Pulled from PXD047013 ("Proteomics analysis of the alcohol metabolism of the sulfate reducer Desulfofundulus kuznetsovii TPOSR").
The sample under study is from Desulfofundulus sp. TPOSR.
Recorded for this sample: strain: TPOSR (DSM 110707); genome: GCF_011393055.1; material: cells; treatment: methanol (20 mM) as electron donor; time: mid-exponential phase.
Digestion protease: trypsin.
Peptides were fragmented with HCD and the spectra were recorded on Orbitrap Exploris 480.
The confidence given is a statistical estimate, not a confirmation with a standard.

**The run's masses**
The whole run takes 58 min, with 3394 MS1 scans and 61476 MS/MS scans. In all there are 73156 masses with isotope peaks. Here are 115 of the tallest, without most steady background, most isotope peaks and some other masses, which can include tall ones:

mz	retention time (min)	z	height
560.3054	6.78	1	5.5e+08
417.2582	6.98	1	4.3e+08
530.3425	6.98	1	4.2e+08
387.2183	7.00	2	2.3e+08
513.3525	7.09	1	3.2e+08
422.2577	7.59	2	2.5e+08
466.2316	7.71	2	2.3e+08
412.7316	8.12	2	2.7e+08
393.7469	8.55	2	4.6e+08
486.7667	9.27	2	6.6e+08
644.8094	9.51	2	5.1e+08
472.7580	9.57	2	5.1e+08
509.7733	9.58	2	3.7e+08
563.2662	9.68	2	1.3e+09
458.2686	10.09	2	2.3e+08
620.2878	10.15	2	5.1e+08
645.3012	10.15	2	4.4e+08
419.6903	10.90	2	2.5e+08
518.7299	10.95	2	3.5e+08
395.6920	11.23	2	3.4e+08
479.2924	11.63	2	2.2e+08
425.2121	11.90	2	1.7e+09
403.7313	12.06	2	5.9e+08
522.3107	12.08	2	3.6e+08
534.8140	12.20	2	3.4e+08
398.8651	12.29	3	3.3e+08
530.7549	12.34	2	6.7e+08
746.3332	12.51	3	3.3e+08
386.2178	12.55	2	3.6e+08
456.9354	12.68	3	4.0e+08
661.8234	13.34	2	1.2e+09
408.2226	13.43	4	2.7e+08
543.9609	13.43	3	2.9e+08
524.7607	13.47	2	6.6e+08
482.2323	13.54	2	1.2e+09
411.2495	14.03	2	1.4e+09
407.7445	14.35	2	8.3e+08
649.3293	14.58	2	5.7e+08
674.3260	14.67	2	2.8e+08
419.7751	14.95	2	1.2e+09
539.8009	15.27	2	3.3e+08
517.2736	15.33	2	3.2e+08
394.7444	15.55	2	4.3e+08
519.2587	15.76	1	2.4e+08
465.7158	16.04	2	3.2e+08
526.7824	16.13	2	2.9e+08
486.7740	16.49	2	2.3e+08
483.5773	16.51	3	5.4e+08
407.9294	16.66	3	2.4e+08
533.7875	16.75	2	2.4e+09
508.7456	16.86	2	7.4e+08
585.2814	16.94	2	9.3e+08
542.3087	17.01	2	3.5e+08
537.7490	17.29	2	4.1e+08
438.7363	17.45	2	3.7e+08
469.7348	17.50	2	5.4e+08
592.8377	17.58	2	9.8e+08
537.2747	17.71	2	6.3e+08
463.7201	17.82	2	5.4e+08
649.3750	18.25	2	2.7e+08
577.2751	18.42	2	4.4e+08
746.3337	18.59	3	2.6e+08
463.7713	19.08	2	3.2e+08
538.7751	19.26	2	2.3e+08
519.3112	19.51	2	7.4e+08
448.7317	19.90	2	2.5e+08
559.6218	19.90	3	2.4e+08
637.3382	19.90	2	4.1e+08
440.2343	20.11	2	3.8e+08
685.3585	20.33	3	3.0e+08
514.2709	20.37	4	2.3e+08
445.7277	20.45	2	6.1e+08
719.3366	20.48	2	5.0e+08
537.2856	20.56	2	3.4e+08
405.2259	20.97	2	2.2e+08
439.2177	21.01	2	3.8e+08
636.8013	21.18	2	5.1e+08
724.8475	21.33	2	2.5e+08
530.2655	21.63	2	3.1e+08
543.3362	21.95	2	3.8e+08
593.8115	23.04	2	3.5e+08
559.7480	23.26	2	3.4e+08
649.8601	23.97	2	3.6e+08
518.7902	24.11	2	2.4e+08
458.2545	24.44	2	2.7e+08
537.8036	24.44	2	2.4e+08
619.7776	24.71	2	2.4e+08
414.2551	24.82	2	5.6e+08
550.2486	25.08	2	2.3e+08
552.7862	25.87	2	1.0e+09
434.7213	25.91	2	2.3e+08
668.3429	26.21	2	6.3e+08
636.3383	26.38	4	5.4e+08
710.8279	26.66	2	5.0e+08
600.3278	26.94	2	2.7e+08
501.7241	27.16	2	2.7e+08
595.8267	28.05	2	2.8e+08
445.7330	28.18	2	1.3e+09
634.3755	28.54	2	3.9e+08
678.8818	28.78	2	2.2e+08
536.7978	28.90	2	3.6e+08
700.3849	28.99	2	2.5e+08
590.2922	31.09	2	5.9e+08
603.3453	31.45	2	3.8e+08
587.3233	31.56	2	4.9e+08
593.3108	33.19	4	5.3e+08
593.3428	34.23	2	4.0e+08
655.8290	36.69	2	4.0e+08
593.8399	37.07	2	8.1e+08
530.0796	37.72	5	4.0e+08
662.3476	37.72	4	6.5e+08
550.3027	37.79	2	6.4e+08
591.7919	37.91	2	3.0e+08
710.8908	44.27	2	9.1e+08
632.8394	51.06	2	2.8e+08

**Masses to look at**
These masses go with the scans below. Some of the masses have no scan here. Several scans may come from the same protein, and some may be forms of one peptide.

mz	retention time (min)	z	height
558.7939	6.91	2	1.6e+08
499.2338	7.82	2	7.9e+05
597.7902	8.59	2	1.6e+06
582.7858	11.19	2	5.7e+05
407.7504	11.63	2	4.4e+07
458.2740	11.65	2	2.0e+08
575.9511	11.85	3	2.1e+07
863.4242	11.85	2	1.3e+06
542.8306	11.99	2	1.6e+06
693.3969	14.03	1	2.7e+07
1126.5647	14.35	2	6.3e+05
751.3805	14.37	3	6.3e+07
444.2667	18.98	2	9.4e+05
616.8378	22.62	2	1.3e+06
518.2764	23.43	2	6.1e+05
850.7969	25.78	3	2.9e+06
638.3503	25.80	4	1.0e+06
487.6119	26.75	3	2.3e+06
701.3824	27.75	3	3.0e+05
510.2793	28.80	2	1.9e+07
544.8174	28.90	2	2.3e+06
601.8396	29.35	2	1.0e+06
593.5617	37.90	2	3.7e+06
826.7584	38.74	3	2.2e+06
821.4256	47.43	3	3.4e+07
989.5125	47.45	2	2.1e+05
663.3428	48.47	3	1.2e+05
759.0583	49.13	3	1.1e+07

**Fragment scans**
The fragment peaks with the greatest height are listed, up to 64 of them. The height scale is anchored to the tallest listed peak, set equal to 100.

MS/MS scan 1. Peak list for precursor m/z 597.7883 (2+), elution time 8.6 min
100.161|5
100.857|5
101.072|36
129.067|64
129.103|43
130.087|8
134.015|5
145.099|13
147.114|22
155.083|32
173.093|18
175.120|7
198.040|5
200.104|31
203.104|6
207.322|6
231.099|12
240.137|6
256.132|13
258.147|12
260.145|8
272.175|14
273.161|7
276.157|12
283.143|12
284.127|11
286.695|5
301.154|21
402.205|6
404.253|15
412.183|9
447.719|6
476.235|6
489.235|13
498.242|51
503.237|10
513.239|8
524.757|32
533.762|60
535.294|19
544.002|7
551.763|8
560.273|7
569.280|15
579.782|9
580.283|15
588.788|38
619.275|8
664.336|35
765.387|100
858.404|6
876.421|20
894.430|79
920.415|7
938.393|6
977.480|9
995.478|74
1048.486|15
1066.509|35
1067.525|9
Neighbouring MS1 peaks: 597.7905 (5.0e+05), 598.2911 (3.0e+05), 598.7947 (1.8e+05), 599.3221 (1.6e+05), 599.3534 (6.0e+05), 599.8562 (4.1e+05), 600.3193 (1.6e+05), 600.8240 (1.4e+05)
Peptide: GAATETEMKEK, probability 0.99
Source protein: Chaperonin GroEL (groEL, A0A1M6E6S5, Desulfofundulus thermosubterraneus)
Peaks accounted for: y1 = 147.11, y2 = 276.16, y3 = 404.25, y4 = 535.29, y5 = 664.34, y6 = 765.39, y7 = 894.43, y7^2 = 447.72, y8 = 995.48, y8^2 = 498.24, y9 = 1066.51, y9^2 = 533.76, y10^2 = 569.28, b2 = 129.07, b3 = 200.10, b4 = 301.15, y1-18 = 129.10, y1-17 = 130.09, y2-18 = 258.15, y7-18 = 876.42, y8-18^2 = 489.24, y9-18^2 = 524.76, y10-18^2 = 560.27, b4-18 = 283.14, b5-18 = 412.18, b6-18 = 513.24, a2 = 101.07, precursor-18^2 = 588.79, int AT-28 = 145.10, int AT-18 = 155.08, int AT = 173.09, int TE-28 = 203.10, int TE = 231.10, int MK = 260.15

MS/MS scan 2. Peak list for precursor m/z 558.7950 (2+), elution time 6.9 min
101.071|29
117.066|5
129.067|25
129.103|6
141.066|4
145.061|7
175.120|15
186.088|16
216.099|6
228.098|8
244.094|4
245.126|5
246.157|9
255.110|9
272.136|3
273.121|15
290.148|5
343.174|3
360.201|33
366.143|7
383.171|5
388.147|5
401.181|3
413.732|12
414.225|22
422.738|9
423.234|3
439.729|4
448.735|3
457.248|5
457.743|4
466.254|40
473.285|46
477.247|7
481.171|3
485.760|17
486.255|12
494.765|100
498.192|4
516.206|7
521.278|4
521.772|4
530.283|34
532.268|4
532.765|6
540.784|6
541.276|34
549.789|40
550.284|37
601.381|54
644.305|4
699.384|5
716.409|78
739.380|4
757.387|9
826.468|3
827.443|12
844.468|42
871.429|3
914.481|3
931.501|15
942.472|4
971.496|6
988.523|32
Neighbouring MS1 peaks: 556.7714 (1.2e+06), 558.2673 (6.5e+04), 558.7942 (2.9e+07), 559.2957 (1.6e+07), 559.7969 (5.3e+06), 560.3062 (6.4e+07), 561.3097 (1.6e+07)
Peptide: GAGSQDKINAR, probability 0.99
Source protein: Chaperonin GroEL (groEL, A0A1M6E6S5, Desulfofundulus thermosubterraneus)
Peaks accounted for: y1 = 175.12, y2 = 246.16, y3 = 360.20, y4 = 473.29, y5 = 601.38, y6 = 716.41, y7 = 844.47, y7^2 = 422.74, y8 = 931.50, y8^2 = 466.25, y9 = 988.52, y9^2 = 494.77, y10^2 = 530.28, b2 = 129.07, b3 = 186.09, b4 = 273.12, b5 = 401.18, b6 = 516.21, b7 = 644.31, b8 = 757.39, b9 = 871.43, b10 = 942.47, y3-17 = 343.17, y6-17 = 699.38, y7-17 = 827.44, y7-18^2 = 413.73, y7-17^2 = 414.23, y8-17 = 914.48, y8-18^2 = 457.25, y8-17^2 = 457.74, y9-17 = 971.50, y9-18^2 = 485.76, y9-17^2 = 486.26, y10-18^2 = 521.28, y10-17^2 = 521.77, b4-18 = 255.11, b5-18 = 383.17, b6-18 = 498.19, b8-18 = 739.38, a2 = 101.07, a4 = 245.13, precursor-18^2 = 549.79, precursor-17^2 = 550.28, int GS-28 = 117.07, int GS = 145.06, int SQ = 216.10, int QD = 244.09, int GSQD = 388.15

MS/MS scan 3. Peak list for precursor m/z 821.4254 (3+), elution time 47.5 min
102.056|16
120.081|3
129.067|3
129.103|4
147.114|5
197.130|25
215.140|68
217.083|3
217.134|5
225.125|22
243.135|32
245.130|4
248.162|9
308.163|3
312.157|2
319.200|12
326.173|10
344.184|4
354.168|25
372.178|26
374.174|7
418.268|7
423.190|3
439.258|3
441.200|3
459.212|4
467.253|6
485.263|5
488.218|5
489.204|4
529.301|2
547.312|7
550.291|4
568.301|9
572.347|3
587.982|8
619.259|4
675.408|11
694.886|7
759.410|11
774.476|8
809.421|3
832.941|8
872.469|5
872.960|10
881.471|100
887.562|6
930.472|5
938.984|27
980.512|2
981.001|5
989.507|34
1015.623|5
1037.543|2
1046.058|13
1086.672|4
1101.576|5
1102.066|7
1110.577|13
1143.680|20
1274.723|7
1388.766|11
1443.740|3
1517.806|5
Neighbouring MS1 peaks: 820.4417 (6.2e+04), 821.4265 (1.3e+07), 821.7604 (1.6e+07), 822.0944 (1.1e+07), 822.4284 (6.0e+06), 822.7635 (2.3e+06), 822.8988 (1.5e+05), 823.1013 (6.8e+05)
Peptide: EIELTDPFENMGAQLVKEVATK, probability 0.99
Source protein: Chaperonin GroEL (groEL, A0A1M6E6S5, Desulfofundulus thermosubterraneus)
Peaks accounted for: y1 = 147.11, y2 = 248.16, y3 = 319.20, y4 = 418.27, y5 = 547.31, y6 = 675.41, y7 = 774.48, y8 = 887.56, y9 = 1015.62, y11 = 1143.68, y11^2 = 572.35, y12 = 1274.72, y13 = 1388.77, y13^2 = 694.89, y14 = 1517.81, y14^2 = 759.41, y15^2 = 832.94, y16^2 = 881.47, y17^2 = 938.98, y18^2 = 989.51, y19^2 = 1046.06, y20^2 = 1110.58, b2 = 243.14, b3 = 372.18, b4 = 485.26, y1-18 = 129.10, y5-18 = 529.30, y16-18^2 = 872.47, y16-17^2 = 872.96, y17-17^2 = 930.47, y18-17^2 = 981.00, y19-17^2 = 1037.54, y20-18^2 = 1101.58, y20-17^2 = 1102.07, b2-18 = 225.13, b3-18 = 354.17, b4-18 = 467.25, b5-18 = 568.30, a1 = 102.06, a2 = 215.14, a3 = 344.18, int GA = 129.07, int TD = 217.08, int PF-28 = 217.13, int PF = 245.13, int PFE = 374.17, int ELTD = 459.21, int PFEN = 488.22, int DPFE = 489.20, int PFENM = 619.26, immonium F = 120.08

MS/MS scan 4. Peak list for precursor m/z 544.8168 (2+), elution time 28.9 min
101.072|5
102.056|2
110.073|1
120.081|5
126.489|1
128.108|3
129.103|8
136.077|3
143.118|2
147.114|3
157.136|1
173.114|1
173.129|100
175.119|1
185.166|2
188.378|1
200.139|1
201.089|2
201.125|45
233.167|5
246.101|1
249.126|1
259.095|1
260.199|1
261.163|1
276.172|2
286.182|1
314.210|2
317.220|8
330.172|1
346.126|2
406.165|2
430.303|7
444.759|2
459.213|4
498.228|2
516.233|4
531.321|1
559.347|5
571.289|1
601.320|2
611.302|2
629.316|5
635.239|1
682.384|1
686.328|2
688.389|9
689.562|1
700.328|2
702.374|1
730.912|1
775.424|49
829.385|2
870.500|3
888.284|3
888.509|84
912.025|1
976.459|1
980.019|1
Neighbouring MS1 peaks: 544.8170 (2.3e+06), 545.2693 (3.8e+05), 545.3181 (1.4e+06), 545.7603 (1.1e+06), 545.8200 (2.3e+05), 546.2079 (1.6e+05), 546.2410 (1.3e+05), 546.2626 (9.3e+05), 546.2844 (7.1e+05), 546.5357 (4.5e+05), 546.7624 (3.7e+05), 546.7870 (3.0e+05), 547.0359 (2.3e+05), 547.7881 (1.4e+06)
Peptide: TVISEELGLK, probability 0.99
Source protein: Chaperonin GroEL (groEL, A0A1M6E6S5, Desulfofundulus thermosubterraneus)
Peaks accounted for: y1 = 147.11, y2 = 260.20, y3 = 317.22, y4 = 430.30, y5 = 559.35, y6 = 688.39, y7 = 775.42, y8 = 888.51, y8^2 = 444.76, b2 = 201.13, b3 = 314.21, y1-18 = 129.10, y8-18 = 870.50, a2 = 173.13, int EE = 259.10, int SEE = 346.13, int ISEE = 459.21, immonium E = 102.06

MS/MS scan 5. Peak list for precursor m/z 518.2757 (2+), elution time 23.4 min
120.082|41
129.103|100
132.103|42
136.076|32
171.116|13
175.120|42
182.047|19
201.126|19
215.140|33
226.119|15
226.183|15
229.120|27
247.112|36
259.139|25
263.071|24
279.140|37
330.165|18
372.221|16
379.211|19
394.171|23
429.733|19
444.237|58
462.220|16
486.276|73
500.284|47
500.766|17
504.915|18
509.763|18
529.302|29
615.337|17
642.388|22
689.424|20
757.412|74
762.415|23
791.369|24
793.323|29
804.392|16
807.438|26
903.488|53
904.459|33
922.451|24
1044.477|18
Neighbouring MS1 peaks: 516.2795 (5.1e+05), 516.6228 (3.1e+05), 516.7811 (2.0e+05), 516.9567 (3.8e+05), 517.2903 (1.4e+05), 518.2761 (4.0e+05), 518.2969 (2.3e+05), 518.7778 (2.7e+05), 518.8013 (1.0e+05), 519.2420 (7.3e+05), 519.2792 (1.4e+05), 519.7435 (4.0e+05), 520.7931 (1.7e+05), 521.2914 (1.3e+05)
Peptide: LDKATIDM[Oxidation]L, probability 0.99
Source protein: Chaperonin GroEL (groEL, A0A1M6E6S5, Desulfofundulus thermosubterraneus)
Peaks accounted for: y1 = 132.10, y2 = 279.14, y3 = 394.17, y7 = 807.44, y8 = 922.45, b2 = 229.12, b5 = 529.30, b6 = 642.39, b7 = 757.41, b7^2 = 379.21, b8 = 904.46, y2-64 = 215.14, y6-64 = 615.34, a2 = 201.13, precursor-64^2 = 486.28, precursor-17^2 = 509.76

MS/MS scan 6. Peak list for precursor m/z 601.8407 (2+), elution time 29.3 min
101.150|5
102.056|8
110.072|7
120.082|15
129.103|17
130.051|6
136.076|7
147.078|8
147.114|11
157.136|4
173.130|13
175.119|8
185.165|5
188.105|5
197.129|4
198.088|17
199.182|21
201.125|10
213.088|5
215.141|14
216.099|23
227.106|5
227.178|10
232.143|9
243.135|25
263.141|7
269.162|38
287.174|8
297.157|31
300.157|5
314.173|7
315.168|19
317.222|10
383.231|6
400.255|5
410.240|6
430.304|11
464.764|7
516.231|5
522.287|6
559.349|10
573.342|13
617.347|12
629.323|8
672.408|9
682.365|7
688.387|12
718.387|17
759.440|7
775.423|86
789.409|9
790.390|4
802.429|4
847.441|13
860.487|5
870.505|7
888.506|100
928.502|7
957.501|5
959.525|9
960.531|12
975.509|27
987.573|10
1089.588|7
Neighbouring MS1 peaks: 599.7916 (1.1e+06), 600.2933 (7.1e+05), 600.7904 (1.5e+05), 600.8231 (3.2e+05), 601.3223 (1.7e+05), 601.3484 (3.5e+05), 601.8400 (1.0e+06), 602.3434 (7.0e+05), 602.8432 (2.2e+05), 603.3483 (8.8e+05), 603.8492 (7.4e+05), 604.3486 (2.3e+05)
Relative to scan 4, this peptide measures about 114.05 Da heavier. The peaks in common include that scan's y1, y3, y4, y5, y6, y7 and y8. Moved by the same mass: that scan's b2 to 315.17 (b4 here).
Peptide: GGTVISEELGLK, probability 0.99
Source protein: Chaperonin GroEL (groEL, A0A1M6E6S5, Desulfofundulus thermosubterraneus)
Peaks accounted for: y1 = 147.11, y3 = 317.22, y4 = 430.30, y5 = 559.35, y6 = 688.39, y7 = 775.42, y8 = 888.51, y9 = 987.57, b3 = 216.10, b4 = 315.17, y1-18 = 129.10, y8-18 = 870.51, b3-18 = 198.09, b4-18 = 297.16, b5-18 = 410.24, a3 = 188.11, a4 = 287.17, int TV-28 = 173.13, int TV = 201.13, int EL-28 = 215.14, int EL = 243.14, int ELG = 300.16, immonium E = 102.06

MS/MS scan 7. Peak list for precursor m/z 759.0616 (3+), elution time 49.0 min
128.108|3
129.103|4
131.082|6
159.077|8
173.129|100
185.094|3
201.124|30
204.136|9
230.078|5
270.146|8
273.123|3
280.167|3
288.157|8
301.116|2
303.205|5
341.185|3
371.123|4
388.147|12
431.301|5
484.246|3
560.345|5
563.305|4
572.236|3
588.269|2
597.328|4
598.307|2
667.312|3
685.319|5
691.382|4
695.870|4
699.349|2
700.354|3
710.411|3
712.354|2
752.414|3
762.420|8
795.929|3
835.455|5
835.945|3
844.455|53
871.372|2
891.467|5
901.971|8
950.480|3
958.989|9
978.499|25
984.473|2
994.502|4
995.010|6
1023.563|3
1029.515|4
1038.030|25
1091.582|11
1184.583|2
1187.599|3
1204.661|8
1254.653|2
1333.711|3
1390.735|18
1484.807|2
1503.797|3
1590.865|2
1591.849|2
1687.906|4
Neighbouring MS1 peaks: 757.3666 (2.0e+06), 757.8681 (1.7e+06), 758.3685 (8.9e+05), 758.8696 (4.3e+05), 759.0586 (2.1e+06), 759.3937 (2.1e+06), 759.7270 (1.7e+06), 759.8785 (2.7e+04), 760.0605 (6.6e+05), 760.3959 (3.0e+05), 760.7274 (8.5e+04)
Peptide: SISANDPSIGELISEAMEKVGK, probability 0.99
Source protein: Chaperonin GroEL (groEL, A0A1M6E6S5, Desulfofundulus thermosubterraneus)
Peaks accounted for: y2 = 204.14, y3 = 303.21, y4 = 431.30, y5 = 560.35, y6 = 691.38, y7 = 762.42, y8 = 891.47, y9 = 978.50, y10 = 1091.58, y11 = 1204.66, y12 = 1333.71, y13 = 1390.74, y13^2 = 695.87, y14^2 = 752.41, y15^2 = 795.93, y16 = 1687.91, y16^2 = 844.46, y17^2 = 901.97, y18^2 = 958.99, y19^2 = 994.50, y20^2 = 1038.03, b2 = 201.12, b3 = 288.16, b6 = 588.27, b7 = 685.32, b12 = 1184.58, y1-18 = 129.10, y16-18^2 = 835.46, y16-17^2 = 835.95, y18-17^2 = 950.48, y20-17^2 = 1029.52, b3-18 = 270.15, b4-18 = 341.19, b7-18 = 667.31, a2 = 173.13, int SA-28 = 131.08, int SA = 159.08, int PS = 185.09, int ND = 230.08, int SAN = 273.12, int AND = 301.12, int SAND = 388.15, int PSIGE = 484.25, int PSIGEL = 597.33, y19^2 iso1 = 995.01

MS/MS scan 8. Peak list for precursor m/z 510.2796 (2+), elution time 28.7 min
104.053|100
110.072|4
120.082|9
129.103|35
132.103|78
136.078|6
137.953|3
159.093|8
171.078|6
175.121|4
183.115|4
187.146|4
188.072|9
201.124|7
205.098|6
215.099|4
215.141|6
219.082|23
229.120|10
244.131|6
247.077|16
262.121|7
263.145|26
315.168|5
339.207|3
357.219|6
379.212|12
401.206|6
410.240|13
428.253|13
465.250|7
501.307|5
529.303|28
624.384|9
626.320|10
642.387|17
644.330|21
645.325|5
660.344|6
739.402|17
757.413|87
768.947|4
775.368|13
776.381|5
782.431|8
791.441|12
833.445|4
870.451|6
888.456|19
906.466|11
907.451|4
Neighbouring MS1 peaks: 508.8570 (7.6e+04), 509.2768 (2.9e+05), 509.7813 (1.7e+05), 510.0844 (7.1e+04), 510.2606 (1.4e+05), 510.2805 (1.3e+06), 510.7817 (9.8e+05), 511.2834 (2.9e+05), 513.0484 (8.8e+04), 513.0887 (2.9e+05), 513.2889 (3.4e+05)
Relative to scan 5, the neutral mass is about 15.99 Da lighter. Recurring here: that scan's b2, b5, b6, b7, b7^2 and y1. Moved by the same mass: scan 5's b8 to 888.46, y2 to 263.15, y7 to 791.44, y8 to 906.47.
Peptide: LDKATIDML, probability 0.99
Source protein: Chaperonin GroEL (groEL, A0A1M6E6S5, Desulfofundulus thermosubterraneus)
Peaks accounted for: y1 = 132.10, y2 = 263.15, y7 = 791.44, y8 = 906.47, b2 = 229.12, b3 = 357.22, b4 = 428.25, b5 = 529.30, b6 = 642.39, b7 = 757.41, b7^2 = 379.21, b8 = 888.46, y6-18 = 645.33, b3-18 = 339.21, b4-18 = 410.24, b6-18 = 624.38, b7-18 = 739.40, b8-18 = 870.45, a2 = 201.12, a5 = 501.31, int TI-28 = 187.15, int TI = 215.14, int DM-28 = 219.08, int DK = 244.13, int DM = 247.08, int DKA = 315.17, int ATID = 401.21, immonium M = 104.05

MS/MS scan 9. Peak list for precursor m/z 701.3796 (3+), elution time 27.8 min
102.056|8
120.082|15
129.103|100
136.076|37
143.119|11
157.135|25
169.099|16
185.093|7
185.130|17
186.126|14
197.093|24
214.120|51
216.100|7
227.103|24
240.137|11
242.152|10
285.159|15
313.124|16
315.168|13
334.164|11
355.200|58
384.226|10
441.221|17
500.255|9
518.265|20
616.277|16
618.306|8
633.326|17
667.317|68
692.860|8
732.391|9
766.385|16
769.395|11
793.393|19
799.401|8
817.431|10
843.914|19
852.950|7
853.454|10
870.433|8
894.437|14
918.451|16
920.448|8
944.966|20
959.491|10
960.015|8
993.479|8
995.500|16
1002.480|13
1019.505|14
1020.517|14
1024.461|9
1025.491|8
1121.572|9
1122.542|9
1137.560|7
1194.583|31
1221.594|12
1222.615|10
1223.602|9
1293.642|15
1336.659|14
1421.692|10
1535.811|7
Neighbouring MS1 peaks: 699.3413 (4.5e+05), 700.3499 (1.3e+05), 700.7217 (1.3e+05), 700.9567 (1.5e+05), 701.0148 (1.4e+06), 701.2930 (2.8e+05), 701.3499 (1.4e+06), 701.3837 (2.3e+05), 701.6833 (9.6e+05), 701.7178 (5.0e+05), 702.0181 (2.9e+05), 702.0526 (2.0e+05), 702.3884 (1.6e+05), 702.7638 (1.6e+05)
Peptide: LAGGVAVIQVGAATETEMKEK, probability 0.90
Source protein: Chaperonin GroEL (groEL, A0A1M6E6S5, Desulfofundulus thermosubterraneus)
Peaks accounted for: y7 = 894.44, y10 = 1137.56, y11 = 1194.58, y12 = 1293.64, y13 = 1421.69, y15^2 = 817.43, y16^2 = 852.95, y19^2 = 959.49, b2 = 185.13, b3 = 242.15, y1-18 = 129.10, y4-17 = 518.27, a2 = 157.14, immonium E = 102.06, y16^2 iso1 = 853.45

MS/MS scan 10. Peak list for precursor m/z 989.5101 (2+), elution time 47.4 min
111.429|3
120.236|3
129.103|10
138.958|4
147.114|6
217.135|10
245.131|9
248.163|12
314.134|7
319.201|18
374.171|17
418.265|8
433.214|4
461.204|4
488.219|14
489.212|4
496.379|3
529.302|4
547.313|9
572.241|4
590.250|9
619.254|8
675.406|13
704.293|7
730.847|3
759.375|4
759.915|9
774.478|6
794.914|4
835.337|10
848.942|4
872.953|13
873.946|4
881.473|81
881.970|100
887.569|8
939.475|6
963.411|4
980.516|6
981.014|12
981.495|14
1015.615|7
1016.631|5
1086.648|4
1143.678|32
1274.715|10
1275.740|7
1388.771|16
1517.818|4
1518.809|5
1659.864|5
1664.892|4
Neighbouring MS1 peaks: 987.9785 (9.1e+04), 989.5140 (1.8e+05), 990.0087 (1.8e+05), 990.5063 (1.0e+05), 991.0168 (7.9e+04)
Compared with scan 3, this peptide measures about 484.25 Da lighter. The two peak together, so the shorter may have broken off the longer in the ion source. Recurring here: that scan's y7, y8, y9, y11, y12, y13, y14 and y16^2.
Peptide: TDPFENMGAQLVKEVATK, probability 0.99
Source protein: Chaperonin GroEL (groEL, A0A1M6E6S5, Desulfofundulus thermosubterraneus)
Peaks accounted for: y1 = 147.11, y2 = 248.16, y3 = 319.20, y4 = 418.27, y5 = 547.31, y6 = 675.41, y7 = 774.48, y8 = 887.57, y9 = 1015.62, y10 = 1086.65, y11 = 1143.68, y12 = 1274.72, y13 = 1388.77, y14 = 1517.82, y15 = 1664.89, y16^2 = 881.47, b3 = 314.13, b4 = 461.20, b5 = 590.25, b6 = 704.29, b7 = 835.34, b9 = 963.41, y1-18 = 129.10, y5-18 = 529.30, y16-17^2 = 872.95, b5-18 = 572.24, a4 = 433.21, precursor-18^2 = 980.52, precursor-17^2 = 981.01, int PF-28 = 217.14, int PF = 245.13, int PFE = 374.17, int PFEN = 488.22, y16^2 iso1 = 881.97, y14 iso1 = 1518.81

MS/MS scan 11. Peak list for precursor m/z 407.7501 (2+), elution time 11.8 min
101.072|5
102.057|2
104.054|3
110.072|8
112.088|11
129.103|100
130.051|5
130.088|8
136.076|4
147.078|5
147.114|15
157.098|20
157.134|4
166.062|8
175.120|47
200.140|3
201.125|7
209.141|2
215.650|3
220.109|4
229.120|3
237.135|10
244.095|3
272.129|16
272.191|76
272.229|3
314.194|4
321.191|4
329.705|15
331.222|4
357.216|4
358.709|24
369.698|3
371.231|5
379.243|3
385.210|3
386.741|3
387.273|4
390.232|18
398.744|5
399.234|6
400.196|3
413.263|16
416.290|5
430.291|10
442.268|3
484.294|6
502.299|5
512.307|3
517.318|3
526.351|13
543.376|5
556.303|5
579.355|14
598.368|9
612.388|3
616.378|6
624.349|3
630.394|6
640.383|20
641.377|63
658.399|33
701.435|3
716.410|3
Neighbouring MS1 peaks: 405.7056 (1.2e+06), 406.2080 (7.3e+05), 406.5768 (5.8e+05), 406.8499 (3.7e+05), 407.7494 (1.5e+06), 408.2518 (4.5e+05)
Peptide: GVDIVRR, probability 0.99
Source protein: Chaperonin GroEL (groEL, A0A1M6E6S5, Desulfofundulus thermosubterraneus)
Peaks accounted for: y1 = 175.12, y2 = 331.22, y3 = 430.29, y4 = 543.38, y4^2 = 272.19, y5 = 658.40, y5^2 = 329.71, y6^2 = 379.24, b2 = 157.10, b3 = 272.13, b4 = 385.21, b6 = 640.38, y2-17 = 314.19, y3-17 = 413.26, y4-17 = 526.35, y5-17 = 641.38, y5-17^2 = 321.19, a2 = 129.10, a4 = 357.22, a6 = 612.39, precursor-18^2 = 398.74, precursor-17^2 = 399.23, int DI-28 = 201.13, int DI = 229.12, int DIVR = 484.29, immonium R-17 = 112.09

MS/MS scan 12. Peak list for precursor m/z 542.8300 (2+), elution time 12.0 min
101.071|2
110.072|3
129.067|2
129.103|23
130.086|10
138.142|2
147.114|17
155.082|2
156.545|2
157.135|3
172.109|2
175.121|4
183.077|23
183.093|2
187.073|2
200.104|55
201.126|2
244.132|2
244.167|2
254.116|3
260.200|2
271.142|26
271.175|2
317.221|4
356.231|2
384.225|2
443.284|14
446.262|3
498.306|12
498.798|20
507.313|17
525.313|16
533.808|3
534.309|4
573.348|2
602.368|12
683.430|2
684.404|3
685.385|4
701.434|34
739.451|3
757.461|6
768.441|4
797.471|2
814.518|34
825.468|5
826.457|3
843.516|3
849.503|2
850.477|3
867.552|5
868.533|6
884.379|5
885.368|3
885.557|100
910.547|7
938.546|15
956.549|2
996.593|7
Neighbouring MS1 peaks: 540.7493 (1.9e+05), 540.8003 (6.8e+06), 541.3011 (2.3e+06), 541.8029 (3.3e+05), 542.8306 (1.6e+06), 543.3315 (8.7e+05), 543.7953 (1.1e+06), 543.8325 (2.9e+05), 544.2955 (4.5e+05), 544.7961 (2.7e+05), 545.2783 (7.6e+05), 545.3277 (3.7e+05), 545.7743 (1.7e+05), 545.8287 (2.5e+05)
Peptide: AQAIVREGLK, probability 0.99
Source protein: Chaperonin GroEL (groEL, A0A1M6E6S5, Desulfofundulus thermosubterraneus)
Peaks accounted for: y1 = 147.11, y2 = 260.20, y3 = 317.22, y4 = 446.26, y5 = 602.37, y6 = 701.43, y7 = 814.52, y8 = 885.56, y8^2 = 443.28, y9^2 = 507.31, b2 = 200.10, b3 = 271.14, b4 = 384.23, b7 = 768.44, b8 = 825.47, b9 = 938.55, y1-18 = 129.10, y1-17 = 130.09, y6-18 = 683.43, y6-17 = 684.40, y8-18 = 867.55, y8-17 = 868.53, y9-17 = 996.59, y9-18^2 = 498.31, y9-17^2 = 498.80, b2-17 = 183.08, b3-17 = 254.12, a2 = 172.11, a4 = 356.23, a8 = 797.47, a9 = 910.55, int EG = 187.07, immonium Q = 101.07

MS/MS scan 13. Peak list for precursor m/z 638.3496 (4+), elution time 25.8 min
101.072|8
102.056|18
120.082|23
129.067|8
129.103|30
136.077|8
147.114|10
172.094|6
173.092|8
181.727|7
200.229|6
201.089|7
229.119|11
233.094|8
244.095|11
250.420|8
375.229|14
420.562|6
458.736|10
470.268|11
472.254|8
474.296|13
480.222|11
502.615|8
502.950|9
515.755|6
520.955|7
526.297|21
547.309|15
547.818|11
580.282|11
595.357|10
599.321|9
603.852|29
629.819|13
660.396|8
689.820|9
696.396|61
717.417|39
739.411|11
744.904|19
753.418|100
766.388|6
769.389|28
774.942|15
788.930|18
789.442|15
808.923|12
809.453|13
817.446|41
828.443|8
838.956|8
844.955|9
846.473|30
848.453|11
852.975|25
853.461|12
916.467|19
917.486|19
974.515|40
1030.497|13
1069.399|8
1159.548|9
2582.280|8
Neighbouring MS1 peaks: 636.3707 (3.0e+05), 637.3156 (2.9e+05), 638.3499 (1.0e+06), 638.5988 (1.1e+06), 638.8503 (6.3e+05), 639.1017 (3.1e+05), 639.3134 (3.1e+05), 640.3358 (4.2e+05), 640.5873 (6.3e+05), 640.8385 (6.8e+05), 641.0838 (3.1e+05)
Peptide: RALEEPLRQIANNAGAEGSVVVEK, probability 0.99
Source protein: Chaperonin GroEL (groEL, A0A1M6E6S5, Desulfofundulus thermosubterraneus)
Peaks accounted for: y1 = 147.11, y3 = 375.23, y4 = 474.30, y6 = 660.40, y7 = 717.42, y8 = 846.47, y9 = 917.49, y10 = 974.52, b4 = 470.27, b5 = 599.32, b7 = 809.45, b9^2 = 547.31, b10^2 = 603.85, b12^2 = 696.40, b13^2 = 753.42, b13^3 = 502.62, b14^2 = 788.93, b14^3 = 526.30, b15^2 = 817.45, b16^2 = 852.98, y1-18 = 129.10, y8-18 = 828.44, b13-17^2 = 744.90, b15-17^2 = 808.92, int AG = 129.07, int AE-28 = 173.09, int AE = 201.09, int VE = 229.12, immonium Q = 101.07, immonium E = 102.06, b13^3 iso1 = 502.95

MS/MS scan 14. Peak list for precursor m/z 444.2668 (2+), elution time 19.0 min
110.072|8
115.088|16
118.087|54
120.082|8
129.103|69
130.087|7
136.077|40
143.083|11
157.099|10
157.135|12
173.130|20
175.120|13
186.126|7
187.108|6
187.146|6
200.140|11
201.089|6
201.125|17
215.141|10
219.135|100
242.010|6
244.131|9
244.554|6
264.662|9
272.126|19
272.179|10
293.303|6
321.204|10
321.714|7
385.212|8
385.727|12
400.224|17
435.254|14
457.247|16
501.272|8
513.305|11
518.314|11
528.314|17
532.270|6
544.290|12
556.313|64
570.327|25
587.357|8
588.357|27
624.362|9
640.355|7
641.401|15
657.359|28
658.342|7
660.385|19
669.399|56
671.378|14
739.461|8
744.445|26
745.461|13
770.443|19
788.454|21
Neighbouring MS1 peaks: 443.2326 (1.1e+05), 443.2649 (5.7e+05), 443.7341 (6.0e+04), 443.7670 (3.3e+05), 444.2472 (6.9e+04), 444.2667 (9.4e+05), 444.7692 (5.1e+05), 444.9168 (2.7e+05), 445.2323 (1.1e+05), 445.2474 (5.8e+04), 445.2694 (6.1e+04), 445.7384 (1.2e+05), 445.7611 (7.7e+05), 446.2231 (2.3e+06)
Peptide: VGKDGVITV, probability 0.99
Source protein: Chaperonin GroEL (groEL, A0A1M6E6S5, Desulfofundulus thermosubterraneus)
Peaks accounted for: y1 = 118.09, y2 = 219.14, y8 = 788.45, b2 = 157.10, b4 = 400.22, b5 = 457.25, b6 = 556.31, b7 = 669.40, b8 = 770.44, b8^2 = 385.73, y2-18 = 201.13, a2 = 129.10, a7 = 641.40, int GK = 186.13, int IT-28 = 187.15, int IT = 215.14, int KD = 244.13, int DGV = 272.13, int DGVI = 385.21

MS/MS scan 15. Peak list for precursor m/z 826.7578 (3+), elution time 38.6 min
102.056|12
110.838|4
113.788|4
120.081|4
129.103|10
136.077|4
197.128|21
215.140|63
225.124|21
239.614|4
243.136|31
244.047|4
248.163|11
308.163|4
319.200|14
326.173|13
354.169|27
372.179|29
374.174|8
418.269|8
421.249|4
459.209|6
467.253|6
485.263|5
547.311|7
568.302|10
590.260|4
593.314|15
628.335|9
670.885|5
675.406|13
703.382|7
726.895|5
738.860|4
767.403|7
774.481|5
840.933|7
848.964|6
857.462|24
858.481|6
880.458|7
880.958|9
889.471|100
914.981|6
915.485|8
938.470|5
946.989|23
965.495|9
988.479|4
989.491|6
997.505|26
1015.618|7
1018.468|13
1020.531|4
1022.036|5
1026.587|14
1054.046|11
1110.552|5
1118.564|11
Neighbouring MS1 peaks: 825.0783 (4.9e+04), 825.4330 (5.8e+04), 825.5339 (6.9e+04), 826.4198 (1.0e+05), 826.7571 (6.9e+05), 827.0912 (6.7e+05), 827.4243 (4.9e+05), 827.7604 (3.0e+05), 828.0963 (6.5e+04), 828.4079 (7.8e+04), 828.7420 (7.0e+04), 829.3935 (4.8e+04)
Compared with scan 3, the neutral mass is about 16.00 Da heavier. Recurring here: scan 3's b4, y2, y3, y4, y5, y6, y7 and y9. Moved by the same mass, divided by the ion's charge: that scan's y14^2 to 767.40, y15^2 to 840.93, y16^2 to 889.47, y17^2 to 946.99, y18^2 to 997.51.
Peptide: EIELTDPFENM[Oxidation]GAQLVKEVATK, probability 0.99
Source protein: Chaperonin GroEL (groEL, A0A1M6E6S5, Desulfofundulus thermosubterraneus)
Peaks accounted for: y2 = 248.16, y3 = 319.20, y4 = 418.27, y5 = 547.31, y6 = 675.41, y7 = 774.48, y9 = 1015.62, y14^2 = 767.40, y15^2 = 840.93, y16^2 = 889.47, y17^2 = 946.99, y18^2 = 997.51, y19^2 = 1054.05, y20^2 = 1118.56, b2 = 243.14, b3 = 372.18, b4 = 485.26, y1-18 = 129.10, y16-64^2 = 857.46, y16-18^2 = 880.46, y16-17^2 = 880.96, y17-64^2 = 914.98, y17-17^2 = 938.47, b2-18 = 225.12, b3-18 = 354.17, b4-18 = 467.25, b5-18 = 568.30, a1 = 102.06, a2 = 215.14, int PFE = 374.17, int ELTD = 459.21, immonium F = 120.08, y17-64^2 iso1 = 915.49

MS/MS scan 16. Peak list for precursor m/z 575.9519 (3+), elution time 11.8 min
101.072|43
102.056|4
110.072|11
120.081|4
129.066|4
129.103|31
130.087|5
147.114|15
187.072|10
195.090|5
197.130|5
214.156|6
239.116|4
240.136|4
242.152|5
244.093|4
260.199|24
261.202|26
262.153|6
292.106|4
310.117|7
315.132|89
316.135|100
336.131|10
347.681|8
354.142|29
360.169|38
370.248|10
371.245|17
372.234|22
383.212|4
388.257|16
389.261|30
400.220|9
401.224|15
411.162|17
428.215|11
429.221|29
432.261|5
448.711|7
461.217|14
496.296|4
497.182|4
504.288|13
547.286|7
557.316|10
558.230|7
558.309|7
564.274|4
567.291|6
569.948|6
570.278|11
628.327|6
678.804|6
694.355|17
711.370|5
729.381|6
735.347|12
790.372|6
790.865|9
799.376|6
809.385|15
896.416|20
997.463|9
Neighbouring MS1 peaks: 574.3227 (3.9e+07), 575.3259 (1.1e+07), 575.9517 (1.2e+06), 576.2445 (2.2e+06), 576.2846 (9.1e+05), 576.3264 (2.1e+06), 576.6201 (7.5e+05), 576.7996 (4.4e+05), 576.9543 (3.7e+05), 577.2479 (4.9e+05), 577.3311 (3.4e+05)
Peptide: KQIEETTSDFDREK, probability 0.99
Source protein: Chaperonin GroEL (groEL, A0A1M6E6S5, Desulfofundulus thermosubterraneus)
Peaks accounted for: y1 = 147.11, y3 = 432.26, y4 = 547.29, y5 = 694.36, y5^2 = 347.68, y6 = 809.39, y7 = 896.42, y7^2 = 448.71, y8 = 997.46, y11^2 = 678.80, y12^2 = 735.35, y13^2 = 799.38, b3 = 370.25, b5 = 628.33, b6 = 729.38, b13^2 = 790.37, y1-18 = 129.10, y1-17 = 130.09, y13-17^2 = 790.87, b2-17 = 240.14, b2-18^2 = 120.08, b6-18 = 711.37, precursor-18^3 = 569.95, precursor-17^3 = 570.28, immonium Q = 101.07, immonium E = 102.06

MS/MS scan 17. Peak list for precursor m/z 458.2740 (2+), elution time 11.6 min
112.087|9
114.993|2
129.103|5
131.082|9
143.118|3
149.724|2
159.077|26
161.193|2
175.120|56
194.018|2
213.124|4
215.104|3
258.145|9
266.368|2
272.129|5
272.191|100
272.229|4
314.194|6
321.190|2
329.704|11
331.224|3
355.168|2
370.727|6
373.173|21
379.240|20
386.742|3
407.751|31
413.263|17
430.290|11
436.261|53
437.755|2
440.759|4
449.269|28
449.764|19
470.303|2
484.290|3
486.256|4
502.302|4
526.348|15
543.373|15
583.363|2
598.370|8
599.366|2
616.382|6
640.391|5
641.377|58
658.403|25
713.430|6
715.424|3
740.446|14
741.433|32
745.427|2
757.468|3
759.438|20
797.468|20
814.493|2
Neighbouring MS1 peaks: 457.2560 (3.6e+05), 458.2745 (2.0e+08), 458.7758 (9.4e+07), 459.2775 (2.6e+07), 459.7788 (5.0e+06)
Against scan 11, this peptide measures about 101.05 Da heavier. The two peak together, so the shorter may have broken off the longer in the ion source. Recurring here: scan 11's y1, y2, y3, y4, y4^2, y5, y5^2 and y6^2. Moved by the same mass: scan 11's b2 to 258.15 (b3 here), b3 to 373.17 (b4 here), b4 to 486.26 (b5 here), b6 to 741.43 (b7 here).
Peptide: TGVDIVRR, probability 0.99
Source protein: Chaperonin GroEL (groEL, A0A1M6E6S5, Desulfofundulus thermosubterraneus)
Peaks accounted for: y1 = 175.12, y2 = 331.22, y3 = 430.29, y4 = 543.37, y4^2 = 272.19, y5 = 658.40, y5^2 = 329.70, y6 = 757.47, y6^2 = 379.24, y7 = 814.49, y7^2 = 407.75, b2 = 159.08, b3 = 258.15, b4 = 373.17, b5 = 486.26, b7 = 741.43, y2-17 = 314.19, y3-17 = 413.26, y4-17 = 526.35, y5-18 = 640.39, y5-17 = 641.38, y5-17^2 = 321.19, y6-17 = 740.45, y6-17^2 = 370.73, y7-17 = 797.47, b4-18 = 355.17, a2 = 131.08, a7 = 713.43, precursor-18^2 = 449.27, precursor-17^2 = 449.76, int VD = 215.10, int DIVR = 484.29, immonium R-17 = 112.09

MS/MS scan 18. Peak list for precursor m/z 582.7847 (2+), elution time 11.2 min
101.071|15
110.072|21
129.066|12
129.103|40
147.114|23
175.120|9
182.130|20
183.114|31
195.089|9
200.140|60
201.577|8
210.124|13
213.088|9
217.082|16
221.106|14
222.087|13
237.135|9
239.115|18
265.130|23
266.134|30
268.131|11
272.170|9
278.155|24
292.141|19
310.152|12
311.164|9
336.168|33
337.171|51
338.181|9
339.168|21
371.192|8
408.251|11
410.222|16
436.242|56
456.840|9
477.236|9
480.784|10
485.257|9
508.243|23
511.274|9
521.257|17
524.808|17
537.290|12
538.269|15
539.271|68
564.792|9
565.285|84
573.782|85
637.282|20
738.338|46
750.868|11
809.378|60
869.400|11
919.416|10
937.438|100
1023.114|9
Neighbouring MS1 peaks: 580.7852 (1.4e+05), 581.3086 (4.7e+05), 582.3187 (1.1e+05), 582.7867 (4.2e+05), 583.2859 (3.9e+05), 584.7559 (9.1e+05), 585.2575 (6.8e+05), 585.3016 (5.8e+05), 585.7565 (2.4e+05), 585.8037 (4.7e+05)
Peptide: QVGAATETEMK, probability 0.99
Source protein: Chaperonin GroEL (groEL, A0A1M6E6S5, Desulfofundulus thermosubterraneus)
Peaks accounted for: y1 = 147.11, y2 = 278.16, y4 = 508.24, y5 = 637.28, y6 = 738.34, y7 = 809.38, y9 = 937.44, y1-18 = 129.10, y9-18 = 919.42, b2-18 = 210.12, b3-17 = 268.13, b4-18 = 338.18, b4-17 = 339.17, b9-18 = 869.40, a1 = 101.07, a2 = 200.14, precursor-18^2 = 573.78, int GA = 129.07

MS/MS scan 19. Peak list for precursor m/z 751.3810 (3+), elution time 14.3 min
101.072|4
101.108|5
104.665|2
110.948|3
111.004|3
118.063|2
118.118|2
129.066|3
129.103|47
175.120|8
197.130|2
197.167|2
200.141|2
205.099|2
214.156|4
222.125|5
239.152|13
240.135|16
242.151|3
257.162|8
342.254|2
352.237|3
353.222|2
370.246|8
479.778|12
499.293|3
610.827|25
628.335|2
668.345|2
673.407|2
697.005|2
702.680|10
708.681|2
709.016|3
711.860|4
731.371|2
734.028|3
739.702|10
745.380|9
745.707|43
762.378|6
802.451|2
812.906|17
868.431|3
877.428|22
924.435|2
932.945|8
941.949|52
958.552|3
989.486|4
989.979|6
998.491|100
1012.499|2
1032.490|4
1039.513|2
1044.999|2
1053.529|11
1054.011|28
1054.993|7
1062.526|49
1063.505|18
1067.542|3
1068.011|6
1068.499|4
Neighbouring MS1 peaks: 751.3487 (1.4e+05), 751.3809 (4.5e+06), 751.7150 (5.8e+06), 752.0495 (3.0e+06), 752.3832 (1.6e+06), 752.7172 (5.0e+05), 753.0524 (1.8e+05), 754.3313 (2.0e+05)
Compared with scan 16, this peptide measures about 526.29 Da heavier. Shared peaks include scan 16's b3 and b5. Moved by the same mass, divided by the ion's charge: that scan's y1 to 673.41 (y5 here), y3 to 958.55 (y7 here), y5^2 to 610.83 (y9^2 here), y7^2 to 711.86 (y11^2 here), y11^2 to 941.95 (y15^2 here).
Peptide: KQIEETTSDFDREKLQER, probability 0.99
Source protein: Chaperonin GroEL (groEL, A0A1M6E6S5, Desulfofundulus thermosubterraneus)
Peaks accounted for: y1 = 175.12, y5 = 673.41, y6 = 802.45, y7 = 958.55, y7^2 = 479.78, y9^2 = 610.83, y10^2 = 668.35, y11^2 = 711.86, y12^2 = 762.38, y13^2 = 812.91, y14^2 = 877.43, y15^2 = 941.95, y16^2 = 998.49, y17^2 = 1062.53, y17^3 = 708.68, b2 = 257.16, b3 = 370.25, b4 = 499.29, b5 = 628.34, b9 = 1032.49, b17^2 = 1039.51, y14-18^2 = 868.43, y15-18^2 = 932.95, y16-18^2 = 989.49, y16-17^2 = 989.98, y17-17^2 = 1054.01, b2-18 = 239.15, b2-17 = 240.14, b3-18 = 352.24, b3-17 = 353.22, a1 = 101.11, a3 = 342.25, precursor-18^3 = 745.38, precursor-17^3 = 745.71, int QI-28 = 214.16, int QI = 242.15, immonium Q = 101.07, y17^3 iso1 = 709.02

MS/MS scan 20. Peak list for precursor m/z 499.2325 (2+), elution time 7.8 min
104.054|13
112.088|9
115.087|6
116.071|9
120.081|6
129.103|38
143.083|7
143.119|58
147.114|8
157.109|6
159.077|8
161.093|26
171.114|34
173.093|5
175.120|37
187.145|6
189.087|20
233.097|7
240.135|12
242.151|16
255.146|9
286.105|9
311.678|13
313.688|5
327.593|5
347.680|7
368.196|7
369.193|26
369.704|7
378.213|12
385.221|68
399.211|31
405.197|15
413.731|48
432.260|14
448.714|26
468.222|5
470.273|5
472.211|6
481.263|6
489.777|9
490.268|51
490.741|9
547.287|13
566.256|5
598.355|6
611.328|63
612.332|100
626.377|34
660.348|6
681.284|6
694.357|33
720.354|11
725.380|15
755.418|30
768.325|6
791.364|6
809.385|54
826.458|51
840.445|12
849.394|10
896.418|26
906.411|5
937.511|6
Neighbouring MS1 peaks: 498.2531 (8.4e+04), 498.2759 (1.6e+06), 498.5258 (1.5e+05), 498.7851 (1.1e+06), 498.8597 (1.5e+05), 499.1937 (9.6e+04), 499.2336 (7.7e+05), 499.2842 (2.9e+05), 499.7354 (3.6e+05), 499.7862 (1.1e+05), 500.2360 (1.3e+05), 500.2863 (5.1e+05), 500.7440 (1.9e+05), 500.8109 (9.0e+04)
Against scan 16, this peptide measures about 728.38 Da lighter. The peaks in common include scan 16's y1, y3, y4, y5, y5^2, y6, y7 and y7^2.
Peptide: TSDFDREK, probability 0.90
Source protein: Chaperonin GroEL (groEL, A0A1M6E6S5, Desulfofundulus thermosubterraneus)
Peaks accounted for: y1 = 147.11, y3 = 432.26, y4 = 547.29, y5 = 694.36, y5^2 = 347.68, y6 = 809.39, y6^2 = 405.20, y7 = 896.42, y7^2 = 448.71, b2 = 189.09, y1-18 = 129.10, b3-18 = 286.11, a2 = 161.09, immonium R-17 = 112.09, immonium F = 120.08

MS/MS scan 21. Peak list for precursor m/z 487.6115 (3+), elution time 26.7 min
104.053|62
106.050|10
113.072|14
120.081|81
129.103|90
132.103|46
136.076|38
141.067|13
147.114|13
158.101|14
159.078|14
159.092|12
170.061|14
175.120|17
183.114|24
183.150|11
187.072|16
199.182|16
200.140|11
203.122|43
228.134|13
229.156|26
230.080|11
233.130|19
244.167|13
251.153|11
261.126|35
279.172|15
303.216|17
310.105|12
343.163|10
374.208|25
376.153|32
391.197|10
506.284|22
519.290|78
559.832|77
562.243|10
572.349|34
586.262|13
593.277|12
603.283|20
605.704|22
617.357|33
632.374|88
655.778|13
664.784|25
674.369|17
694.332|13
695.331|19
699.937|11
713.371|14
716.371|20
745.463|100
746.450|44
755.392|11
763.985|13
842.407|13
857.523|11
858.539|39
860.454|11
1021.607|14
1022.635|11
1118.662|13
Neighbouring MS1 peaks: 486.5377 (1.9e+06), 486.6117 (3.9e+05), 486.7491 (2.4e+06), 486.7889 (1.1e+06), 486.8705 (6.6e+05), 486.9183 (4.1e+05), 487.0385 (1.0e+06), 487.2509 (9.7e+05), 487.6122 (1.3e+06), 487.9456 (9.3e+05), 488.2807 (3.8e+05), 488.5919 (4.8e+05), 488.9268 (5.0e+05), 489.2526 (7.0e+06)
Peptide: LNDPYILITDRK, probability 0.99
Source protein: Chaperonin GroEL (groEL, A0A1M6E6S5, Desulfofundulus thermosubterraneus)
Peaks accounted for: y1 = 147.11, y2 = 303.22, y4 = 519.29, y5 = 632.37, y6 = 745.46, y7 = 858.54, y8 = 1021.61, y9 = 1118.66, y9^2 = 559.83, y10^2 = 617.36, y11^2 = 674.37, b2 = 228.13, b3 = 343.16, b5 = 603.28, b6 = 716.37, y1-18 = 129.10, b5-17 = 586.26, a2 = 200.14, int PYI = 374.21, int DPY = 376.15, immonium Y = 136.08

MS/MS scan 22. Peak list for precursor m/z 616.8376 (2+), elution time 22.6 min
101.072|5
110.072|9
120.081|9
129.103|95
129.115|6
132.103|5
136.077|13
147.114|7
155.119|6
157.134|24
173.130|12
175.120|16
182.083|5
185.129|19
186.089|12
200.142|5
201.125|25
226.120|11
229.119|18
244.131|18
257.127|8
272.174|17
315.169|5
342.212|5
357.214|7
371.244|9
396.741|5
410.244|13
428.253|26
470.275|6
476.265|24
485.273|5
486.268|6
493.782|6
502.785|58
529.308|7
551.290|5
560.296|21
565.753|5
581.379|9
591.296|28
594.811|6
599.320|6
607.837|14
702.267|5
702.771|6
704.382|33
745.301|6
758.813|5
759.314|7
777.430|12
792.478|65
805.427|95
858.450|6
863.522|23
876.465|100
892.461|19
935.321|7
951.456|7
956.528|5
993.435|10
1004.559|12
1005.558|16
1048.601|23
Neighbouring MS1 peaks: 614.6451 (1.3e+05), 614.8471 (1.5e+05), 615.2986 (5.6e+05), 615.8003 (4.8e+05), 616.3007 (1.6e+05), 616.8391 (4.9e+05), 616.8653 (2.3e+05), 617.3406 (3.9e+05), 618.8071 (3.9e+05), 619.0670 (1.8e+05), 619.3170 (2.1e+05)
Compared with scan 8, this peptide measures about 213.12 Da heavier. Recurring here: scan 8's b2, b3 and b4. Moved by the same mass: that scan's y2 to 476.27 (y4 here), y7 to 1004.56 (y9 here).
Peptide: LDKATIDMLGR, probability 0.90
Source protein: Chaperonin GroEL (groEL, A0A1M6E6S5, Desulfofundulus thermosubterraneus)
Peaks accounted for: y1 = 175.12, y4 = 476.27, y5 = 591.30, y6 = 704.38, y7 = 805.43, y8 = 876.47, y9 = 1004.56, y9^2 = 502.79, y10^2 = 560.30, b2 = 229.12, b3 = 357.21, b4 = 428.25, y8-18 = 858.45, y9-18^2 = 493.78, y10-18^2 = 551.29, b4-18 = 410.24, a2 = 201.13, precursor-18^2 = 607.84, int KA = 200.14, int DK = 244.13, int DKA = 315.17, immonium R = 129.12

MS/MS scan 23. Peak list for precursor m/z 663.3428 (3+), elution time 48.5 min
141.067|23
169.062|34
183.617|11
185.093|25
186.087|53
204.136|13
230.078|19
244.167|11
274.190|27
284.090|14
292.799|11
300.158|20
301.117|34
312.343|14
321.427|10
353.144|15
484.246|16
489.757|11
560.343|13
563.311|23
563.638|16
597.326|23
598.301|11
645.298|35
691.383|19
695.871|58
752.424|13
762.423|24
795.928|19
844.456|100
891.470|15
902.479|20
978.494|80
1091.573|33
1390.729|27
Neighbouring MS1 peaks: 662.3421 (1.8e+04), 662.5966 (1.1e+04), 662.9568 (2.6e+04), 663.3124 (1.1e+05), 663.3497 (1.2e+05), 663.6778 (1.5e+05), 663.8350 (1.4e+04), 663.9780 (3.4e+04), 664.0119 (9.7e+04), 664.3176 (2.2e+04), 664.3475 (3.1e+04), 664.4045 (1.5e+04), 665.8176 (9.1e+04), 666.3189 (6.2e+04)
Against scan 7, the neutral mass is about 287.16 Da lighter. Recurring here: that scan's y8, y9, y10, y13, y13^2, y14^2, y15^2 and y16^2. Shifted by that mass: that scan's b6 to 301.12 (b3 here).
Peptide: ANDPSIGELISEAMEKVGK, probability 0.99
Source protein: Chaperonin GroEL (groEL, A0A1M6E6S5, Desulfofundulus thermosubterraneus)
Peaks accounted for: y2 = 204.14, y5 = 560.34, y6 = 691.38, y7 = 762.42, y8 = 891.47, y9 = 978.49, y9^2 = 489.76, y10 = 1091.57, y13 = 1390.73, y13^2 = 695.87, y14^2 = 752.42, y15^2 = 795.93, y16^2 = 844.46, b2 = 186.09, b3 = 301.12, b2-17 = 169.06, b3-17 = 284.09, int PS = 185.09, int ND = 230.08, int IGE = 300.16, int PSIGE = 484.25, int PSIGEL = 597.33

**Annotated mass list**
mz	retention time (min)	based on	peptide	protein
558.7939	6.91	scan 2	GAGSQDKINAR	groEL
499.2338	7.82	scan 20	TSDFDREK	groEL
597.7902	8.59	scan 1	GAATETEMKEK	groEL
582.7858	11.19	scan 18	QVGAATETEMK	groEL
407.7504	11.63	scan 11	GVDIVRR	groEL
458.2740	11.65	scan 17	TGVDIVRR	groEL
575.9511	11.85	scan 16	KQIEETTSDFDREK	groEL
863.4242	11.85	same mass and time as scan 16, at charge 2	KQIEETTSDFDREK	groEL
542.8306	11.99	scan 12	AQAIVREGLK	groEL
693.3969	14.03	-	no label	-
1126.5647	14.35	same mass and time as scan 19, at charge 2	KQIEETTSDFDREKLQER	groEL
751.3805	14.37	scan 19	KQIEETTSDFDREKLQER	groEL
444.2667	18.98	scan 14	VGKDGVITV	groEL
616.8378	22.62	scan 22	LDKATIDMLGR	groEL
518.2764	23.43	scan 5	LDKATIDM[Oxidation]L	groEL
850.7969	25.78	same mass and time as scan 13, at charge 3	RALEEPLRQIANNAGAEGSVVVEK	groEL
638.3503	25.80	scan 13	RALEEPLRQIANNAGAEGSVVVEK	groEL
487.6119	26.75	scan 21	LNDPYILITDRK	groEL
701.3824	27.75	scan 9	LAGGVAVIQVGAATETEMKEK	groEL
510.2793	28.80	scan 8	LDKATIDML	groEL
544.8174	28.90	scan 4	TVISEELGLK	groEL
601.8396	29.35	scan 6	GGTVISEELGLK	groEL
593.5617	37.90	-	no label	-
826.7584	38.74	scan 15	EIELTDPFENM[Oxidation]GAQLVKEVATK	groEL
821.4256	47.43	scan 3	EIELTDPFENMGAQLVKEVATK	groEL
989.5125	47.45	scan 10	TDPFENMGAQLVKEVATK	groEL
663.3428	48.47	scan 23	ANDPSIGELISEAMEKVGK	groEL
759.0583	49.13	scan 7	SISANDPSIGELISEAMEKVGK	groEL

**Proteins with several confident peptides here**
- Scans 1, 2, 3, 4, 5, 6, 7, 8, 9, 10, 11, 12, 13, 14, 15, 16, 17, 18, 19, 20, 21, 22 and 23: 21 peptides of Chaperonin GroEL (groEL, A0A1M6E6S5, Desulfofundulus thermosubterraneus). These scans cover residues 59-80, 96-105, 149-176, 214-225, 296-318, 334-344, 350-367, 371-391 and 437-467 of its 539 residues.